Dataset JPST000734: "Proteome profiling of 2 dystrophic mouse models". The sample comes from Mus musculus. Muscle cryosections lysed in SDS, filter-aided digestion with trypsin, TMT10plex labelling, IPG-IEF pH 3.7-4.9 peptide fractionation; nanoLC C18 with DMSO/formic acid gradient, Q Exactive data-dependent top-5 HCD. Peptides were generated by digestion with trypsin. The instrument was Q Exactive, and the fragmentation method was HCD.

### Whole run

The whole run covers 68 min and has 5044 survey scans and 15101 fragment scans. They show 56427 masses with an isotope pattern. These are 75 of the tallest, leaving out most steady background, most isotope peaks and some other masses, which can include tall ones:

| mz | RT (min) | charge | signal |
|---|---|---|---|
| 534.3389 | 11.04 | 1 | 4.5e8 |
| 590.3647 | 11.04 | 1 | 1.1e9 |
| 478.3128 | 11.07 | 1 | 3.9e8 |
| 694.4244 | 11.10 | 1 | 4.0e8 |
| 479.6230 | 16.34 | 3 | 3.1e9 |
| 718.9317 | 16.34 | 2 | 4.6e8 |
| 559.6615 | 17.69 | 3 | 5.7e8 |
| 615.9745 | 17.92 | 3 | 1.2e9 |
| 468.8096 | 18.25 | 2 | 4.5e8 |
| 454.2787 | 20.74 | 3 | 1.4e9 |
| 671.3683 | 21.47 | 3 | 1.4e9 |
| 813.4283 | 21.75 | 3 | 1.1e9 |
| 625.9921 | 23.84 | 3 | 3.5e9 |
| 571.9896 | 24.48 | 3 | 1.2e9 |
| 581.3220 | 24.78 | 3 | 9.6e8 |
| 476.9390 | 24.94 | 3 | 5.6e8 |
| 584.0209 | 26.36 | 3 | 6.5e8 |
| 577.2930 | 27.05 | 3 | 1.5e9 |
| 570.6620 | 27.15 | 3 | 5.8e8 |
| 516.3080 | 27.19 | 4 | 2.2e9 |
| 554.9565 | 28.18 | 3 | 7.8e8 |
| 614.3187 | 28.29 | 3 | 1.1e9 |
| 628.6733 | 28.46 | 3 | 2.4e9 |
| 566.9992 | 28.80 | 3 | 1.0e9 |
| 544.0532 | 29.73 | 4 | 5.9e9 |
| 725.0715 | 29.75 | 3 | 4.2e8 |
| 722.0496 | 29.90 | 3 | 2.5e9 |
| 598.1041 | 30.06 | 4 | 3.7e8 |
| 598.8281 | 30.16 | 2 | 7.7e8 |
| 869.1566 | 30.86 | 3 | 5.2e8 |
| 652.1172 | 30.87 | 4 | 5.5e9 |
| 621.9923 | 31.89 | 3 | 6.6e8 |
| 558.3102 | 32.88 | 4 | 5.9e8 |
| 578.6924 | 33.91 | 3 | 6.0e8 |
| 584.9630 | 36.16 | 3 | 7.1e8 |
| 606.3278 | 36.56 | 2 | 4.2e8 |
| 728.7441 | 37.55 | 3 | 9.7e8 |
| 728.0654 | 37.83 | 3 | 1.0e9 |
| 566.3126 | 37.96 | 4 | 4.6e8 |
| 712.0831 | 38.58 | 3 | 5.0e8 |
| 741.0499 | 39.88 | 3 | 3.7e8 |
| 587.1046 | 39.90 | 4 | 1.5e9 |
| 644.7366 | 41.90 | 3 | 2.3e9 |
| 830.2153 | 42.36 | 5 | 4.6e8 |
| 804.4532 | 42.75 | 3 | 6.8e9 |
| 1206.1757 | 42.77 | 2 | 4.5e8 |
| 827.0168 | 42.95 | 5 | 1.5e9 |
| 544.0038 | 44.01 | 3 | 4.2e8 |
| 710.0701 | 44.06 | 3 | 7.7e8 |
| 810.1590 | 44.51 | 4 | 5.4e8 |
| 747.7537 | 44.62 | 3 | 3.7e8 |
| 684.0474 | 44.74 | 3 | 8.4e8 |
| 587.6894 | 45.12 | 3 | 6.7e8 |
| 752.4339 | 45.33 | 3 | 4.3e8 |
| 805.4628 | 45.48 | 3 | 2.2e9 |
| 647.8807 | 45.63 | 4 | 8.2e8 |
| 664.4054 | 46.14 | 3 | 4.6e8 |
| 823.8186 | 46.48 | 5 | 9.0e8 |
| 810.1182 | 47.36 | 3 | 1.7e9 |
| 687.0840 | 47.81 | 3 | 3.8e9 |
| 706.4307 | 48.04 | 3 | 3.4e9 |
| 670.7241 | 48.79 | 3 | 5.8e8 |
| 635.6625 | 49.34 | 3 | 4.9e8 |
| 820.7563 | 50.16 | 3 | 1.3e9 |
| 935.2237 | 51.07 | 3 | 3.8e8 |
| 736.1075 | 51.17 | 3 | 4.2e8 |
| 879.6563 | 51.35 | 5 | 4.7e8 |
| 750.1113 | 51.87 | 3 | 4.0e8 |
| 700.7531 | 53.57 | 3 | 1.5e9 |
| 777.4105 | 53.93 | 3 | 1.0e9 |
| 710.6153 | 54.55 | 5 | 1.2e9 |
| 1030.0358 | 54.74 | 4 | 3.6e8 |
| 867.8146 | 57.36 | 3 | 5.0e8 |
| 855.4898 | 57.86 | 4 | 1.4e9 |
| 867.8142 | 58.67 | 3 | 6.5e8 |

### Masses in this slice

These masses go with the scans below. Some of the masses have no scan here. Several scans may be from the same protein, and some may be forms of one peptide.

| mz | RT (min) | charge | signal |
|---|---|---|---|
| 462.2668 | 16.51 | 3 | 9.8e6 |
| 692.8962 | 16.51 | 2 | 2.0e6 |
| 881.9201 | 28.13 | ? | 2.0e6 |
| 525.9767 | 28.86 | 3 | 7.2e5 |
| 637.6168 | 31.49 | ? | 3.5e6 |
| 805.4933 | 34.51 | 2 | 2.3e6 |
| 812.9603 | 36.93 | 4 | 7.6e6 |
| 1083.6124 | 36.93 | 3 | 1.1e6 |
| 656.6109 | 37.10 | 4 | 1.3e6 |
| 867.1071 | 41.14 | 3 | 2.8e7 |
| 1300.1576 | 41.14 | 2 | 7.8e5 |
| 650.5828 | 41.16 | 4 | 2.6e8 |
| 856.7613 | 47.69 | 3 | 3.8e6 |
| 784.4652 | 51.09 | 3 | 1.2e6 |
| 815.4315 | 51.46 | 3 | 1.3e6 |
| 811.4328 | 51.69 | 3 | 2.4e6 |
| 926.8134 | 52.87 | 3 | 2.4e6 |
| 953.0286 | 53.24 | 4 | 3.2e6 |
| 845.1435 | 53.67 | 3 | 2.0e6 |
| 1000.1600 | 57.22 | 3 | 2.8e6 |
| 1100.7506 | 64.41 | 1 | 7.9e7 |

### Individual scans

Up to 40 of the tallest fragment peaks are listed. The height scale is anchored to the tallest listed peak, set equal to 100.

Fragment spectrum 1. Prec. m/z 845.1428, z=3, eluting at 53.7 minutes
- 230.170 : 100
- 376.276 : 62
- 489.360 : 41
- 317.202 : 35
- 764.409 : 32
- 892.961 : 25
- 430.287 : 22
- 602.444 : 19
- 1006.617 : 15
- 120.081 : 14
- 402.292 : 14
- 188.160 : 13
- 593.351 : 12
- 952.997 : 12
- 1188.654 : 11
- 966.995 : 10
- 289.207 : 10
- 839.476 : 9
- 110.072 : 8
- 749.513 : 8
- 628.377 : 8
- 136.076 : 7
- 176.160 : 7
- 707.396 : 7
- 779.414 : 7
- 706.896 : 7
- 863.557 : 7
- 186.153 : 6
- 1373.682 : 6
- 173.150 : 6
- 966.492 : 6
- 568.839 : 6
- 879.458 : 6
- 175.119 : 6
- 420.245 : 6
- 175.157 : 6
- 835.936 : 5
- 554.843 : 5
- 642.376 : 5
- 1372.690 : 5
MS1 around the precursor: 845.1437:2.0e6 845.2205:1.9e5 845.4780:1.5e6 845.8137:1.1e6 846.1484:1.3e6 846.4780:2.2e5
Assignments: 376.276 -> y1 +K(+229.16), 489.360 -> y2 +L, 602.444 -> y3 +I, 749.513 -> y4 +F, 863.557 -> y5 +N, 1006.617 -> y6 +E(+14.02), 317.202 -> b1 +(+229.16)-S, 430.287 -> b2 +I, 593.351 -> b3 +Y, 779.414 -> b5 +GE, 568.839 -> b6 2+ +K(+229.16), 642.376 -> b7 2+ +F, 706.896 -> b8 2+ +E, 764.409 -> b9 2+ +D, 835.936 -> b10 2+ +E(+14.02), 892.961 -> b11 2+ +N, 966.492 -> b12 2+ +F, 289.207 -> a1, 402.292 -> a2, 839.476 -> precursor-NH3 3+, 707.396 -> internal YGEK(+229.16), 120.081 -> Imm-F, 136.076 -> Imm-Y, 230.170 -> cleaved tag, 966.995 -> b12 2+ iso1
Ranked matches:
1) (+229.16)-SIYGEK(+229.16)FEDE(+14.02)NFILK(+229.16) (confidence 90%)
Source protein: Peptidyl-prolyl cis-trans isomerase A (Ppia, P17742)

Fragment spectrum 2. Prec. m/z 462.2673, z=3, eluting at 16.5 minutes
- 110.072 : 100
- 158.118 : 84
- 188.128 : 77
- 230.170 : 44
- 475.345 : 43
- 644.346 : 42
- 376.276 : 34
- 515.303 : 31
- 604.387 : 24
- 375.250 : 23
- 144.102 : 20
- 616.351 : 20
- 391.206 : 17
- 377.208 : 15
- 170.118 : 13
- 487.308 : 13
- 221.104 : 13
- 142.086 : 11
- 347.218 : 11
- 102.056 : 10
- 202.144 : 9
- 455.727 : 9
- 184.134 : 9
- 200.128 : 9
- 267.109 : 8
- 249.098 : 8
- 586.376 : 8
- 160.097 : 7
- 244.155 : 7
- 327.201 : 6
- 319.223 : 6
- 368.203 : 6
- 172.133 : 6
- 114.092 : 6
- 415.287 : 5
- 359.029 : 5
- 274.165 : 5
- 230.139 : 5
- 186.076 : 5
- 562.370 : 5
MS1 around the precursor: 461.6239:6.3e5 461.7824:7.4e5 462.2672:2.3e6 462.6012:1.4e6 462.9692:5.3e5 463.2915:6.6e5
Assignments: 376.276 -> y1 +K(+229.16), 475.345 -> y2 +V, 604.387 -> y3 +E, 515.303 -> b2 +(+229.16)-GK(+100.02), 644.346 -> b3 +E, 391.206 -> b4 2+ +H, 455.727 -> b5 2+ +E, 586.376 -> y3-H2O, 487.308 -> a2, 616.351 -> a3, 249.098 -> internal EH-H2O, 267.109 -> internal EH, 102.056 -> Imm-E, 110.072 -> Imm-H, 230.170 -> cleaved tag
Ranked matches:
1) (+229.16)-GK(+100.02)EHEVK(+229.16) (confidence 90%)
Source protein: Laminin subunit gamma-1 (Lamc1, P02468)

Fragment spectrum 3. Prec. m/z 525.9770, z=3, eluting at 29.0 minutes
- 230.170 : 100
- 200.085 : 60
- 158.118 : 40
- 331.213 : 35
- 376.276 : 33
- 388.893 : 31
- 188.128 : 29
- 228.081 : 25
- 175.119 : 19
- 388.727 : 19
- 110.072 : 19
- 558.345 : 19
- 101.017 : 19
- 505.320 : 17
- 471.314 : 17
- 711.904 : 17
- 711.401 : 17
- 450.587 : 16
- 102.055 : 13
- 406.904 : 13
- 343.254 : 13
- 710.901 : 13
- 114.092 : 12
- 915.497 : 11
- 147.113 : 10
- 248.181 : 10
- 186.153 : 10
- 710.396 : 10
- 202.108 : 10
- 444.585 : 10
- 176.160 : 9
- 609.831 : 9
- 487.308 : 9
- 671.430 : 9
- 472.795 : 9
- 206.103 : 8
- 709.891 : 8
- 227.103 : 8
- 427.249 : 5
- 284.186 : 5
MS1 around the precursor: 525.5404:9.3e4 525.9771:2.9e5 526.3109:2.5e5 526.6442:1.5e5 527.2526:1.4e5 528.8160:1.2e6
Assignments: 376.276 -> y1 +K(+229.16), 505.320 -> y2 +E, 331.213 -> y3 2+ +R, 388.727 -> y4 2+ +D, 343.254 -> b1 +(+229.16)-L, 471.314 -> b2 +Q, 558.345 -> b3 +S, 671.430 -> b4 +I, 915.497 -> b6 +ED, 487.308 -> y2-H2O, 102.055 -> Imm-E, 230.170 -> cleaved tag
Ranked matches:
1) (+229.16)-LQSIEDREK(+229.16) (confidence 99%)
Source protein: Succinate dehydrogenase [ubiquinone] iron-sulfur subunit, mitochondrial (Sdhb, Q9CQA3)

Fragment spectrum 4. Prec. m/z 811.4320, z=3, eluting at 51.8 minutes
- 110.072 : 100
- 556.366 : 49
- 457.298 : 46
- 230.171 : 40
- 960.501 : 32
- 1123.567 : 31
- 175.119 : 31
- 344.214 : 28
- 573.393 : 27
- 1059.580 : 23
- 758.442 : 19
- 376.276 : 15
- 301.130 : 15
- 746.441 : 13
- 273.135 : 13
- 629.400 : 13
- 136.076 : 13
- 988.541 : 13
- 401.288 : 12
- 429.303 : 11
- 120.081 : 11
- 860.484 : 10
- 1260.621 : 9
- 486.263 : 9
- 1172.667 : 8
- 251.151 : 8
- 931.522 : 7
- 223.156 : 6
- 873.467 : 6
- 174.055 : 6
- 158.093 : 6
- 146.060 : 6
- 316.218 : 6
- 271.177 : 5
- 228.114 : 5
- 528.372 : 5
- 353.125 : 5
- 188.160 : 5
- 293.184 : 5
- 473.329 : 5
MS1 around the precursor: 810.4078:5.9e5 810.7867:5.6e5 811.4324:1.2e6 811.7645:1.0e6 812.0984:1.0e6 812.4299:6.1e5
Assignments: 175.119 -> y1 +R, 401.288 -> y3 +II, 629.400 -> y5 +VE, 758.442 -> y6 +E, 873.467 -> y7 +D, 960.501 -> y8 +S, 1123.567 -> y9 +Y, 1260.621 -> y10 +H, 344.214 -> b1 +(+229.16)-N, 457.298 -> b2 +L, 556.366 -> b3 +V, 746.441 -> b4 +W(+3.99), 860.484 -> b5 +N, 931.522 -> b6 +A, 988.541 -> b7 +G, 1059.580 -> b8 +A, 1172.667 -> b9 +L, 158.093 -> y1-NH3, 271.177 -> y2-NH3, 316.218 -> a1, 429.303 -> a2, 528.372 -> a3, 223.156 -> internal LH-CO, 251.151 -> internal LH, 273.135 -> internal HY-CO, 301.130 -> internal HY, 110.072 -> Imm-H, 136.076 -> Imm-Y, 230.171 -> cleaved tag
Ranked matches:
1) (+229.16)-NLVW(+3.99)NAGALHYSDEVEIIR (confidence 90%)
Source protein: Collagen alpha-1(VI) chain (Col6a1, Q04857)

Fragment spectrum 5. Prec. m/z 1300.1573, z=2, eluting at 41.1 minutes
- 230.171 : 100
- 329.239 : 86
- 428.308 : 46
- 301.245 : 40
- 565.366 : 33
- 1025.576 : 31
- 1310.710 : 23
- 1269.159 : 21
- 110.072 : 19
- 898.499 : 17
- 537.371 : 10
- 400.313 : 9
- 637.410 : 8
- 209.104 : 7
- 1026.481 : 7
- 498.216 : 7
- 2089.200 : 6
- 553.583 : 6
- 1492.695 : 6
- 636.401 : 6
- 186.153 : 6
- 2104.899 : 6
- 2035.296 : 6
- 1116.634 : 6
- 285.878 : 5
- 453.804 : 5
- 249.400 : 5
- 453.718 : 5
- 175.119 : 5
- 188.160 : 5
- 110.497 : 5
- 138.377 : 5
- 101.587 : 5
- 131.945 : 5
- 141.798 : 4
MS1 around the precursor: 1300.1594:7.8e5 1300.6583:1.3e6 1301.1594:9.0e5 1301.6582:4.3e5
Assignments: 175.119 -> y1 +R, 498.216 -> y3 +YC(+57.02), 1025.576 -> y6 +K(+229.16)AV, 1310.710 -> y9 +LGD, 329.239 -> b1 +(+229.16)-V, 428.308 -> b2 +V, 565.366 -> b3 +H, 636.401 -> b4 +A, 898.499 -> b6 +FD, 301.245 -> a1, 400.313 -> a2, 537.371 -> a3, 209.104 -> internal HA, 110.072 -> Imm-H, 230.171 -> cleaved tag
Ranked matches:
1) (+229.16)-VVHAFDM(+15.99)EDLGDK(+229.16)AVYC(+57.02)R (confidence 99%)
Source protein: CDGSH iron-sulfur domain-containing protein 1 (Cisd1, Q91WS0)

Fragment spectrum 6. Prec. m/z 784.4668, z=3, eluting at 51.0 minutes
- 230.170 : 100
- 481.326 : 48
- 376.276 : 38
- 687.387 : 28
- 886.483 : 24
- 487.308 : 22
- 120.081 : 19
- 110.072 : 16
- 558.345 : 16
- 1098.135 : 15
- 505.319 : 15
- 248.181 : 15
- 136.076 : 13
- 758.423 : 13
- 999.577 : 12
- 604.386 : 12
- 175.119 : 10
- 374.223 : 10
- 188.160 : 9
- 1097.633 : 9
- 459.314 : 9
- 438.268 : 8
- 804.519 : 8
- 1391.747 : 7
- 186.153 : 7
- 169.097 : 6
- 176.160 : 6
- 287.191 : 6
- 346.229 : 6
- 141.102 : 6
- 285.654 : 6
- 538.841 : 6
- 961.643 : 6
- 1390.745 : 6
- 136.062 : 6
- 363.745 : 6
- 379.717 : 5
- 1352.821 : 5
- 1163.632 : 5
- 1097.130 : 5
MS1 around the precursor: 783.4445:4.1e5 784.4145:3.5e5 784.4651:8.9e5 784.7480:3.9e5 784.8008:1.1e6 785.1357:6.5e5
Assignments: 376.276 -> y1 +K(+229.16), 505.319 -> y2 +E, 604.386 -> y3 +V, 961.643 -> y4 +K(+229.16), 481.326 -> y4 2+, 538.841 -> y5 2+ +D, 1352.821 -> y7 +YL, 287.191 -> b1 +(+229.16)-G, 374.223 -> b2 +S, 487.308 -> b3 +L, 558.345 -> b4 +A, 687.387 -> b5 +E, 758.423 -> b6 +A, 886.483 -> b7 +Q, 1390.745 -> b11, 346.229 -> a2, 459.314 -> a3, 136.076 -> Imm-Y, 230.170 -> cleaved tag, 1391.747 -> b11 iso1
Ranked matches:
1) (+229.16)-GSLAEAQIYLDK(+229.16)VEK(+229.16) (confidence 99%)
Source protein: Antiviral innate immune response effector IFIT1 (Ifit1, Q64282)

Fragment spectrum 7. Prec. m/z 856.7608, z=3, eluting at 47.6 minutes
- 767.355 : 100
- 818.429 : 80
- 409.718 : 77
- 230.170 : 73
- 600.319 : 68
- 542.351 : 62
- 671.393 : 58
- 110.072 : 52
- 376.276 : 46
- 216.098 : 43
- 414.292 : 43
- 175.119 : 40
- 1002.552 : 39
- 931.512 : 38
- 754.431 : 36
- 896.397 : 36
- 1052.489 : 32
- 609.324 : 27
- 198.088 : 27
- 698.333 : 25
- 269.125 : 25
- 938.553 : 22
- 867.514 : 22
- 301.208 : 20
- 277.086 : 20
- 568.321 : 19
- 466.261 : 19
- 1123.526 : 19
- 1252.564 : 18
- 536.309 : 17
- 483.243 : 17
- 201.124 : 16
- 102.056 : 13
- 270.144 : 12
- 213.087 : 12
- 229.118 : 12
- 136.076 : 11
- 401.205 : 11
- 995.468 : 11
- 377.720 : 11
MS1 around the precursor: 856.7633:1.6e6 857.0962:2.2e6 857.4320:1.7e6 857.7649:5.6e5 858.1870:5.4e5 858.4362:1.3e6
Assignments: 175.119 -> y1 +R, 483.243 -> y5, 698.333 -> y7 +SQ, 767.355 -> y8 +S(-18.01), 896.397 -> y9 +E, 995.468 -> y10 +V, 1052.489 -> y11 +G, 1123.526 -> y12 +A, 1252.564 -> y13 +E, 301.208 -> b1 +(+229.16)-A, 414.292 -> b2 +L, 542.351 -> b3 +Q, 671.393 -> b4 +E, 818.429 -> b5 +M(+15.99), 931.512 -> b6 +L, 1002.552 -> b7 +A, 754.431 -> b5-CH4SO, 867.514 -> b6-CH4SO, 938.553 -> b7-CH4SO, 198.088 -> internal NT-H2O, 201.124 -> internal TV, 216.098 -> internal NT, 229.118 -> internal VE, 277.086 -> internal EM(+15.99), 401.205 -> internal TVEA, 102.056 -> Imm-E, 110.072 -> Imm-H, 230.170 -> cleaved tag
Ranked matches:
1) (+229.16)-ALQEM(+15.99)LANTVEAGVES(-18.01)SQGGGHR (confidence 85%)
Source protein: Ryanodine receptor 1 (Ryr1, E9PZQ0)

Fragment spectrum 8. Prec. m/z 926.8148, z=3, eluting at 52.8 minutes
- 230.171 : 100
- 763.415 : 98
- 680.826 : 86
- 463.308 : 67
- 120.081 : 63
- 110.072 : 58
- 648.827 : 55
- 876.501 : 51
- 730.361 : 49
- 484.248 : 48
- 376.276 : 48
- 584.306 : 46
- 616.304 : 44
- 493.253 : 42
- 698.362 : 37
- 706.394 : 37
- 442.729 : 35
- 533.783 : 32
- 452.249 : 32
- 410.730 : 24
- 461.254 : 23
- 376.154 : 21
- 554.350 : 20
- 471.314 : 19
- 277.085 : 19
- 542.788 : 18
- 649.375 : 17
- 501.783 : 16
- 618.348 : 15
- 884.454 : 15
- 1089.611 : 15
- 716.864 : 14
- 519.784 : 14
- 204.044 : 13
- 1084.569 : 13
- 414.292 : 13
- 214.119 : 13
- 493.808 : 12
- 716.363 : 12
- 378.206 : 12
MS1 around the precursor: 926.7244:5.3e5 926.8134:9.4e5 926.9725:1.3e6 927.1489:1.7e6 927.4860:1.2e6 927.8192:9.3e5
Assignments: 376.276 -> y1 +K(+229.16), 463.308 -> y2 +S, 649.375 -> y4 +GE, 706.394 -> y5 +G, 763.415 -> y6 +G, 876.501 -> y7 +L, 1089.611 -> y9 +NV, 414.292 -> b2 +(+229.16)-AL, 471.314 -> b3 +G, 618.348 -> b4 +M(+15.99), 378.206 -> b5 2+ +H, 884.454 -> b6 +E, 442.729 -> b6 2+, 493.253 -> b7 2+ +T, 1084.569 -> b8 +V, 542.788 -> b8 2+, 616.304 -> b9 2+ +M(+15.99), 680.826 -> b10 2+ +E, 730.361 -> b11 2+ +V, 554.350 -> b4-CH4SO, 484.248 -> b7-H2O 2+, 533.783 -> b8-H2O 2+, 214.119 -> internal VN, 277.085 -> internal M(+15.99)E, 376.154 -> internal VM(+15.99)E, 110.072 -> Imm-H, 230.171 -> cleaved tag
Ranked matches:
1) (+229.16)-ALGM(+15.99)HETVM(+15.99)EVMVNVLGGGESK(+229.16) (confidence 99%)
Source protein: Ryanodine receptor 1 (Ryr1, E9PZQ0) (or a close relative)

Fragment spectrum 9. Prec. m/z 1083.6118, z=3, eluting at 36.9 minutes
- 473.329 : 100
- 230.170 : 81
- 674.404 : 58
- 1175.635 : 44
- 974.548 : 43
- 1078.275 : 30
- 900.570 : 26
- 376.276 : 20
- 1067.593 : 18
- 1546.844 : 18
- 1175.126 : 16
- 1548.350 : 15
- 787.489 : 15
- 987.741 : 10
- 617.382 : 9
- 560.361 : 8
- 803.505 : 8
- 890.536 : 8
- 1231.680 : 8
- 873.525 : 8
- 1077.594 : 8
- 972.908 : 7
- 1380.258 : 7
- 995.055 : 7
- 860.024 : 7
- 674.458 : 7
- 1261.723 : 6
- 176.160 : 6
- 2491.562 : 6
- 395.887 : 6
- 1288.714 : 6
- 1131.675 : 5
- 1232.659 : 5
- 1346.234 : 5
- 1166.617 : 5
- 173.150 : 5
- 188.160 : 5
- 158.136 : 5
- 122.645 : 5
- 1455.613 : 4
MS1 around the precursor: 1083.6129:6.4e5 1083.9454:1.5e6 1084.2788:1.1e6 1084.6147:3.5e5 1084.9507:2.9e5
Assignments: 376.276 -> y1 +K(+229.16), 473.329 -> y2 +P, 560.361 -> y3 +S, 617.382 -> y4 +G, 674.404 -> y5 +G, 787.489 -> y6 +I, 900.570 -> y7 +L, 995.055 -> y16 2+, 674.458 -> b2 +(+229.16)-SK(+229.16), 803.505 -> b3 +E, 890.536 -> b4 +S, 1131.675 -> b6 +LQ, 873.525 -> b10 2+, 974.548 -> b12 2+ +SD, 1175.126 -> b16 2+, 1231.680 -> b17 2+ +L, 1166.617 -> b16-NH3 2+, 230.170 -> cleaved tag, 1175.635 -> b16 2+ iso1
Ranked matches:
1) (+229.16)-SK(+229.16)ESLQEAGK(+229.16)SDANTDLIGGSPK(+229.16) (confidence 99%)
Source protein: Monocarboxylate transporter 1 (Slc16a1, P53986)

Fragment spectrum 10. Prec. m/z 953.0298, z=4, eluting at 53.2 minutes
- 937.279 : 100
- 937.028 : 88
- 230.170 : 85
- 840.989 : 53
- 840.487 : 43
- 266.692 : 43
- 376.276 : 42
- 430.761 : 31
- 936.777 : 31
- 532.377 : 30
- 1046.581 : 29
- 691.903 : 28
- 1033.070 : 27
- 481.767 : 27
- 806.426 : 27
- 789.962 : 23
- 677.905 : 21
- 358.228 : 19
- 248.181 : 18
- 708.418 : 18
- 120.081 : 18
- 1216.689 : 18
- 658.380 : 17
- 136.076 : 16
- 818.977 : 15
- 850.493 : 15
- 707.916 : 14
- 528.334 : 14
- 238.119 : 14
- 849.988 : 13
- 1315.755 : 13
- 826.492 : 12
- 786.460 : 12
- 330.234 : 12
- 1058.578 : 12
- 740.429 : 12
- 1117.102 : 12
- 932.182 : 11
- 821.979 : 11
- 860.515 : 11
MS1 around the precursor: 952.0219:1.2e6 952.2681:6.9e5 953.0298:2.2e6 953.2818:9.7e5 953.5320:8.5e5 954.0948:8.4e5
Assignments: 376.276 -> y1 +K(+229.16), 532.377 -> y2 +R, 266.692 -> y2 2+, 860.515 -> y6, 430.761 -> y6 2+, 1046.581 -> y8 +GE, 1216.689 -> y10 +AV, 1315.755 -> y11 +V, 658.380 -> y11 2+, 707.916 -> y12 2+ +V, 849.988 -> y16 2+, 358.228 -> b1 +(+229.16)-Q, 528.334 -> b3 +GL, 806.426 -> b5 +YD, 481.767 -> b6 2+ +R, 691.903 -> b10 2+, 740.429 -> b11 2+ +P, 789.962 -> b12 2+ +V, 840.487 -> b13 2+ +T, 786.460 -> y5-NH3, 840.989 -> y16-H2O 2+, 1058.578 -> b7-NH3, 330.234 -> a1, 136.076 -> Imm-Y, 230.170 -> cleaved tag, 708.418 -> y12 2+ iso1, 850.493 -> y16 2+ iso1
Ranked matches:
1) (+229.16)-QGLYDRLPPLPVTP(+15.99)GMEGAGVVVAVGEGVGDRK(+229.16) isolated at M+1 (confidence 70%)
2) (+229.16)-QGLYDRLPPLPVTPGM(+15.99)EGAGVVVAVGEGVGDRK(+229.16) isolated at M+1 (confidence 25%)
Source protein: Synaptic vesicle membrane protein VAT-1 homolog (Vat1, Q62465)

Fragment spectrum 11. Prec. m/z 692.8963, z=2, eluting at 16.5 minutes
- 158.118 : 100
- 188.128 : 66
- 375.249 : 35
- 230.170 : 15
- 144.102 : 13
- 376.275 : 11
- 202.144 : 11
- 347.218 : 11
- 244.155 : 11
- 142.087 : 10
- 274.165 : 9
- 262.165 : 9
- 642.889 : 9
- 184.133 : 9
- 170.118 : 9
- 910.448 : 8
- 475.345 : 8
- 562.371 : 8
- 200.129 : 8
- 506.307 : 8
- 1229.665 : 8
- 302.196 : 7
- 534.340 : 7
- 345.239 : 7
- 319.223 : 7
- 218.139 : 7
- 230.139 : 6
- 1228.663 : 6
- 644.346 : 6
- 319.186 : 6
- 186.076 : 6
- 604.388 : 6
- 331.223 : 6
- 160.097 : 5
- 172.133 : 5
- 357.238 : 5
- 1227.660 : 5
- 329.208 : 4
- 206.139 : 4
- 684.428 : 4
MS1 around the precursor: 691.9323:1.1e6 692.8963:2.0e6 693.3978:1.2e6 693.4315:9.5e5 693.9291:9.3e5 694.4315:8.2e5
Assignments: 376.275 -> y1 +K(+229.16), 475.345 -> y2 +V, 604.388 -> y3 +E, 644.346 -> b3 +(+229.16)-GK(+100.02)E, 910.448 -> b5 +HE, 230.170 -> cleaved tag
Ranked matches:
1) (+229.16)-GK(+100.02)EHEVK(+229.16) (confidence 40%)
Source protein: Laminin subunit gamma-1 (Lamc1, P02468), if the peptide is right

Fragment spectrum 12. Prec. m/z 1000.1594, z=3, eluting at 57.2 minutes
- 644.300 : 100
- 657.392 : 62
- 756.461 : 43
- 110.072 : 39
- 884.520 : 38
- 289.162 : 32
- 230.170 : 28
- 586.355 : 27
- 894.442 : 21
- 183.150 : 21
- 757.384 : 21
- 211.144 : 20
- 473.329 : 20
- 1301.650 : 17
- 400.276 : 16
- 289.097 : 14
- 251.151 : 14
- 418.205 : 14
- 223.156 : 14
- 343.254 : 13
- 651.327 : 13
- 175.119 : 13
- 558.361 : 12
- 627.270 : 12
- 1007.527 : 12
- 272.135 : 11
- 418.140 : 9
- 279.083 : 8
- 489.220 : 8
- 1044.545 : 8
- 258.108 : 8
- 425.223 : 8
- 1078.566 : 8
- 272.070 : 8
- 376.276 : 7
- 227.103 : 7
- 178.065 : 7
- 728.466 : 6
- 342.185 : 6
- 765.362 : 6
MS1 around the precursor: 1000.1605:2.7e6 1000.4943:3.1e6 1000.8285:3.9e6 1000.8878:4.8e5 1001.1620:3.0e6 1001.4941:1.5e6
Assignments: 175.119 -> y1 +R, 289.162 -> y2 +N, 418.205 -> y3 +E, 644.300 -> y5 +PE, 757.384 -> y6 +I, 894.442 -> y7 +H, 1007.527 -> y8 +L, 1078.566 -> y9 +A, 343.254 -> b1 +(+229.16)-L, 400.276 -> b2 +G, 586.355 -> b3 +W, 657.392 -> b4 +A, 756.461 -> b5 +V, 884.520 -> b6 +Q, 1044.545 -> b7 +C(+57.02), 1301.650 -> b9 +QE, 272.135 -> y2-NH3, 627.270 -> y5-NH3, 558.361 -> a3, 728.466 -> a5, 183.150 -> internal PL-CO, 211.144 -> internal PL, 223.156 -> internal LH-CO, 227.103 -> internal EP, 251.151 -> internal LH, 258.108 -> internal QE, 279.083 -> internal MM(+15.99), 289.097 -> internal QC(+57.02), 342.185 -> internal PLM, 418.140 -> internal C(+57.02)QE, 489.220 -> internal PLMM(+15.99), 110.072 -> Imm-H, 230.170 -> cleaved tag
Ranked matches:
1) (+229.16)-LGWAVQC(+57.02)QEPLMM(+15.99)MALHIPEENR (confidence 35%)
2) (+229.16)-LGWAVQC(+57.02)QEPLMMM(+15.99)ALHIPEENR (confidence 35%)
3) (+229.16)-LGWAVQC(+57.02)QEPLM(+15.99)MMALHIPEENR (confidence 30%)
Source protein: Ryanodine receptor 1 (Ryr1, E9PZQ0)

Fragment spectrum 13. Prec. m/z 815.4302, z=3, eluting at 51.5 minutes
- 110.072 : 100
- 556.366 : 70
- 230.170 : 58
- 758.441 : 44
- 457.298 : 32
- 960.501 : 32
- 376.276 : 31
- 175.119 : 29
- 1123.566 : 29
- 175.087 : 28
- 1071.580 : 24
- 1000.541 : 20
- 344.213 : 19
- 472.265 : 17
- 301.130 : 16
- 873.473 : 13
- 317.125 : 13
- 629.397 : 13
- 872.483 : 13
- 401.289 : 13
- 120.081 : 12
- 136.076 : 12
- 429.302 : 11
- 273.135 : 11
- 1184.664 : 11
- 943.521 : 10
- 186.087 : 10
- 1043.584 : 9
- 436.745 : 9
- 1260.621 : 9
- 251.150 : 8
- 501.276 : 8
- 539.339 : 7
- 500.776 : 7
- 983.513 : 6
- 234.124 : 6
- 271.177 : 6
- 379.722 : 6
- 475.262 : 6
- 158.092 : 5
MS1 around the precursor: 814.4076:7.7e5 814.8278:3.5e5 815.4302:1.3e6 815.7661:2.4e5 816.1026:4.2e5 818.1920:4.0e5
Relative to scan 4, the neutral mass is about 11.99 Da heavier. Shared peaks include that scan's b3, y1, y3, y5, y7, y8, y9 and y10. Moved by the same mass: scan 4's b4 to 758.441, b5 to 872.483, b6 to 943.521, b7 to 1000.541, b8 to 1071.580.
Assignments: 175.119 -> y1 +R, 401.289 -> y3 +II, 629.397 -> y5 +VE, 379.722 -> y6 2+ +E, 873.473 -> y7 +D, 960.501 -> y8 +S, 1123.566 -> y9 +Y, 1260.621 -> y10 +H, 344.213 -> b1 +(+229.16)-N, 457.298 -> b2 +L, 556.366 -> b3 +V, 758.441 -> b4 +W(+15.99), 872.483 -> b5 +N, 943.521 -> b6 +A, 1000.541 -> b7 +G, 1071.580 -> b8 +A, 1184.664 -> b9 +L, 158.092 -> y1-NH3, 271.177 -> y2-NH3, 539.339 -> b3-NH3, 983.513 -> b7-NH3, 429.302 -> a2, 1043.584 -> a8, 186.087 -> internal NA, 251.150 -> internal LH, 273.135 -> internal HY-CO, 301.130 -> internal HY, 317.125 -> internal W(+15.99)N, 110.072 -> Imm-H, 136.076 -> Imm-Y, 230.170 -> cleaved tag
Ranked matches:
1) (+229.16)-NLVW(+15.99)NAGALHYSDEVEIIR (confidence 75%)
Source protein: Collagen alpha-1(VI) chain (Col6a1, Q04857), if the peptide is right

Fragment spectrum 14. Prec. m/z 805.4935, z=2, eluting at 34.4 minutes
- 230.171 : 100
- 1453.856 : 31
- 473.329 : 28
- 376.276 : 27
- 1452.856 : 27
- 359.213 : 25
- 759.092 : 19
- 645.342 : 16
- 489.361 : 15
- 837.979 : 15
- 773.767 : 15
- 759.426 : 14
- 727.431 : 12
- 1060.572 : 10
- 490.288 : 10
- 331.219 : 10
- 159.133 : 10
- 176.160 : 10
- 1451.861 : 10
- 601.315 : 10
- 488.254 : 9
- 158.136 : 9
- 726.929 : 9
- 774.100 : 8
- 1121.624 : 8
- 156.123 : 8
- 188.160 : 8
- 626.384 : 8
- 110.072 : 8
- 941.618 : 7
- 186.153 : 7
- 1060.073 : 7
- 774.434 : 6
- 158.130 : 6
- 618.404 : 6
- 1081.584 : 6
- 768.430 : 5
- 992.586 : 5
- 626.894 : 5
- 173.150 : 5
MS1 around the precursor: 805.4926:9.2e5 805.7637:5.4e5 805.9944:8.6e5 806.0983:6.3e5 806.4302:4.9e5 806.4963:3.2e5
Assignments: 376.276 -> y1 +K(+229.16), 489.361 -> y2 +L, 618.404 -> y3 +E, 626.384 -> y6 2+ +EFK(+229.16), 359.213 -> b1 +(+229.16)-E, 488.254 -> b2 +E, 992.586 -> b4 +FK(+229.16), 1121.624 -> b5 +E, 331.219 -> a1, 230.171 -> cleaved tag
Ranked matches:
1) (+229.16)-EEFK(+229.16)ELK(+229.16) (confidence 95%)
Source protein: Prelamin-A/C (Lmna, P48678)

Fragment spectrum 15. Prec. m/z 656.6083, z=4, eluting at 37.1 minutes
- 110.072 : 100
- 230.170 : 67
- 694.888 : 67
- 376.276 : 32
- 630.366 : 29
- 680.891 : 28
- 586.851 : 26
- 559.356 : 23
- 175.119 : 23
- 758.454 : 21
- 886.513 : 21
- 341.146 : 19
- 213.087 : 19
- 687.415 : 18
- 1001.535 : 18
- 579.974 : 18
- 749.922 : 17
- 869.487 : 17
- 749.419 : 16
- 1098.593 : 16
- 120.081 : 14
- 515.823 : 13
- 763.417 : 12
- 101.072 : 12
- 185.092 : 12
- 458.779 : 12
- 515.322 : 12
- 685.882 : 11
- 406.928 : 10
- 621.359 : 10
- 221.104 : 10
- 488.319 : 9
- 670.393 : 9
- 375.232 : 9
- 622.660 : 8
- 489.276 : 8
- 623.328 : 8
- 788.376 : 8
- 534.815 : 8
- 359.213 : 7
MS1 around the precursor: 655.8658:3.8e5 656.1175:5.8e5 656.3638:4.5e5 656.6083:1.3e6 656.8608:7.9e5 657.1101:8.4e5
Assignments: 175.119 -> y1 +R, 375.232 -> y3 +LS, 488.319 -> y4 +I, 559.356 -> y5 +A, 687.415 -> y6 +Q, 758.454 -> y7 +A, 886.513 -> y8 +Q, 1001.535 -> y9 +D, 1098.593 -> y10 +P, 359.213 -> b1 +(+229.16)-E, 458.779 -> b4 2+ +AEK(+229.16), 515.322 -> b5 2+ +L, 586.851 -> b6 2+ +E(+14.02), 630.366 -> b7 2+ +S, 694.888 -> b8 2+ +E, 763.417 -> b9 2+ +H, 579.974 -> b11 3+ +PD, 622.660 -> b12 3+ +Q, 670.393 -> y6-NH3, 869.487 -> y8-NH3, 621.359 -> b7-H2O 2+, 685.882 -> b8-H2O 2+, 185.092 -> internal PD-CO, 213.087 -> internal PD, 341.146 -> internal PDQ, 101.072 -> Imm-Q, 110.072 -> Imm-H, 230.170 -> cleaved tag, 515.823 -> b5 2+ iso1
Ranked matches:
1) (+229.16)-EAEK(+229.16)LE(+14.02)SEHPDQAQAILSR (confidence 85%)
Source protein: Spectrin beta chain, non-erythrocytic 1 (Sptbn1, Q62261)

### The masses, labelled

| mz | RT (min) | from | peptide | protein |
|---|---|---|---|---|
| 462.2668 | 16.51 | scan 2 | (+229.16)-GK(+100.02)EHEVK(+229.16) | Lamc1 |
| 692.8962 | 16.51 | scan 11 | (+229.16)-GK(+100.02)EHEVK(+229.16) (only a guess) | Lamc1, if the peptide is right |
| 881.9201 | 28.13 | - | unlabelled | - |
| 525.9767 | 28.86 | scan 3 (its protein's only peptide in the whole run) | (+229.16)-LQSIEDREK(+229.16) | Sdhb (rests on one peptide) |
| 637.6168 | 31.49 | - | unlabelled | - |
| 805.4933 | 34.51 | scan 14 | (+229.16)-EEFK(+229.16)ELK(+229.16) | Lmna |
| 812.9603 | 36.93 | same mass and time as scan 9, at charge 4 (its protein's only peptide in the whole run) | (+229.16)-SK(+229.16)ESLQEAGK(+229.16)SDANTDLIGGSPK(+229.16) | Slc16a1 (rests on one peptide) |
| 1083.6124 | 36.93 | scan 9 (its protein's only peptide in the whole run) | (+229.16)-SK(+229.16)ESLQEAGK(+229.16)SDANTDLIGGSPK(+229.16) | Slc16a1 (rests on one peptide) |
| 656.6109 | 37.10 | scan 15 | (+229.16)-EAEK(+229.16)LE(+14.02)SEHPDQAQAILSR | Sptbn1 |
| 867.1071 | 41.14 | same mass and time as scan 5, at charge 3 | (+229.16)-VVHAFDM(+15.99)EDLGDK(+229.16)AVYC(+57.02)R | Cisd1 |
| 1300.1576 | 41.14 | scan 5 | (+229.16)-VVHAFDM(+15.99)EDLGDK(+229.16)AVYC(+57.02)R | Cisd1 |
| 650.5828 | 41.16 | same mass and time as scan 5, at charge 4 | (+229.16)-VVHAFDM(+15.99)EDLGDK(+229.16)AVYC(+57.02)R | Cisd1 |
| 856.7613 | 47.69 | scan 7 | (+229.16)-ALQEM(+15.99)LANTVEAGVES(-18.01)SQGGGHR | Ryr1 |
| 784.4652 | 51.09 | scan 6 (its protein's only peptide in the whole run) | (+229.16)-GSLAEAQIYLDK(+229.16)VEK(+229.16) | Ifit1 (rests on one peptide) |
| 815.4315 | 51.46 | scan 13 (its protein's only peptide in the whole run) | (+229.16)-NLVW(+15.99)NAGALHYSDEVEIIR (uncertain) | Col6a1, if the peptide is right (rests on one peptide) |
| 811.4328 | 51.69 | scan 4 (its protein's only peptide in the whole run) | (+229.16)-NLVW(+3.99)NAGALHYSDEVEIIR | Col6a1 (rests on one peptide) |
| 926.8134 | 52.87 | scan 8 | (+229.16)-ALGM(+15.99)HETVM(+15.99)EVMVNVLGGGESK(+229.16) | Ryr1 (or a close relative) |
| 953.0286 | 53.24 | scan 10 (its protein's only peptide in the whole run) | (+229.16)-QGLYDRLPPLPVTP(+15.99)GMEGAGVVVAVGEGVGDRK(+229.16) isolated at M+1 (site uncertain) | Vat1 (rests on one peptide) |
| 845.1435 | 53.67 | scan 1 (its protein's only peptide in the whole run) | (+229.16)-SIYGEK(+229.16)FEDE(+14.02)NFILK(+229.16) | Ppia (rests on one peptide) |
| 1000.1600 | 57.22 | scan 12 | (+229.16)-LGWAVQC(+57.02)QEPLMM(+15.99)MALHIPEENR (site uncertain) | Ryr1 |
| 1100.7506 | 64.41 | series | likely an ethoxylated polymer, one of a series with steps of C2H4O | - |

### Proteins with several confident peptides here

- Scans 7, 8 and 12: 3 peptides of Ryanodine receptor 1 (Ryr1, E9PZQ0). These scans cover residues 78-100, 1625-1647 and 2201-2222 of its 5035 residues. 1 of the peptides could also come from a close relative.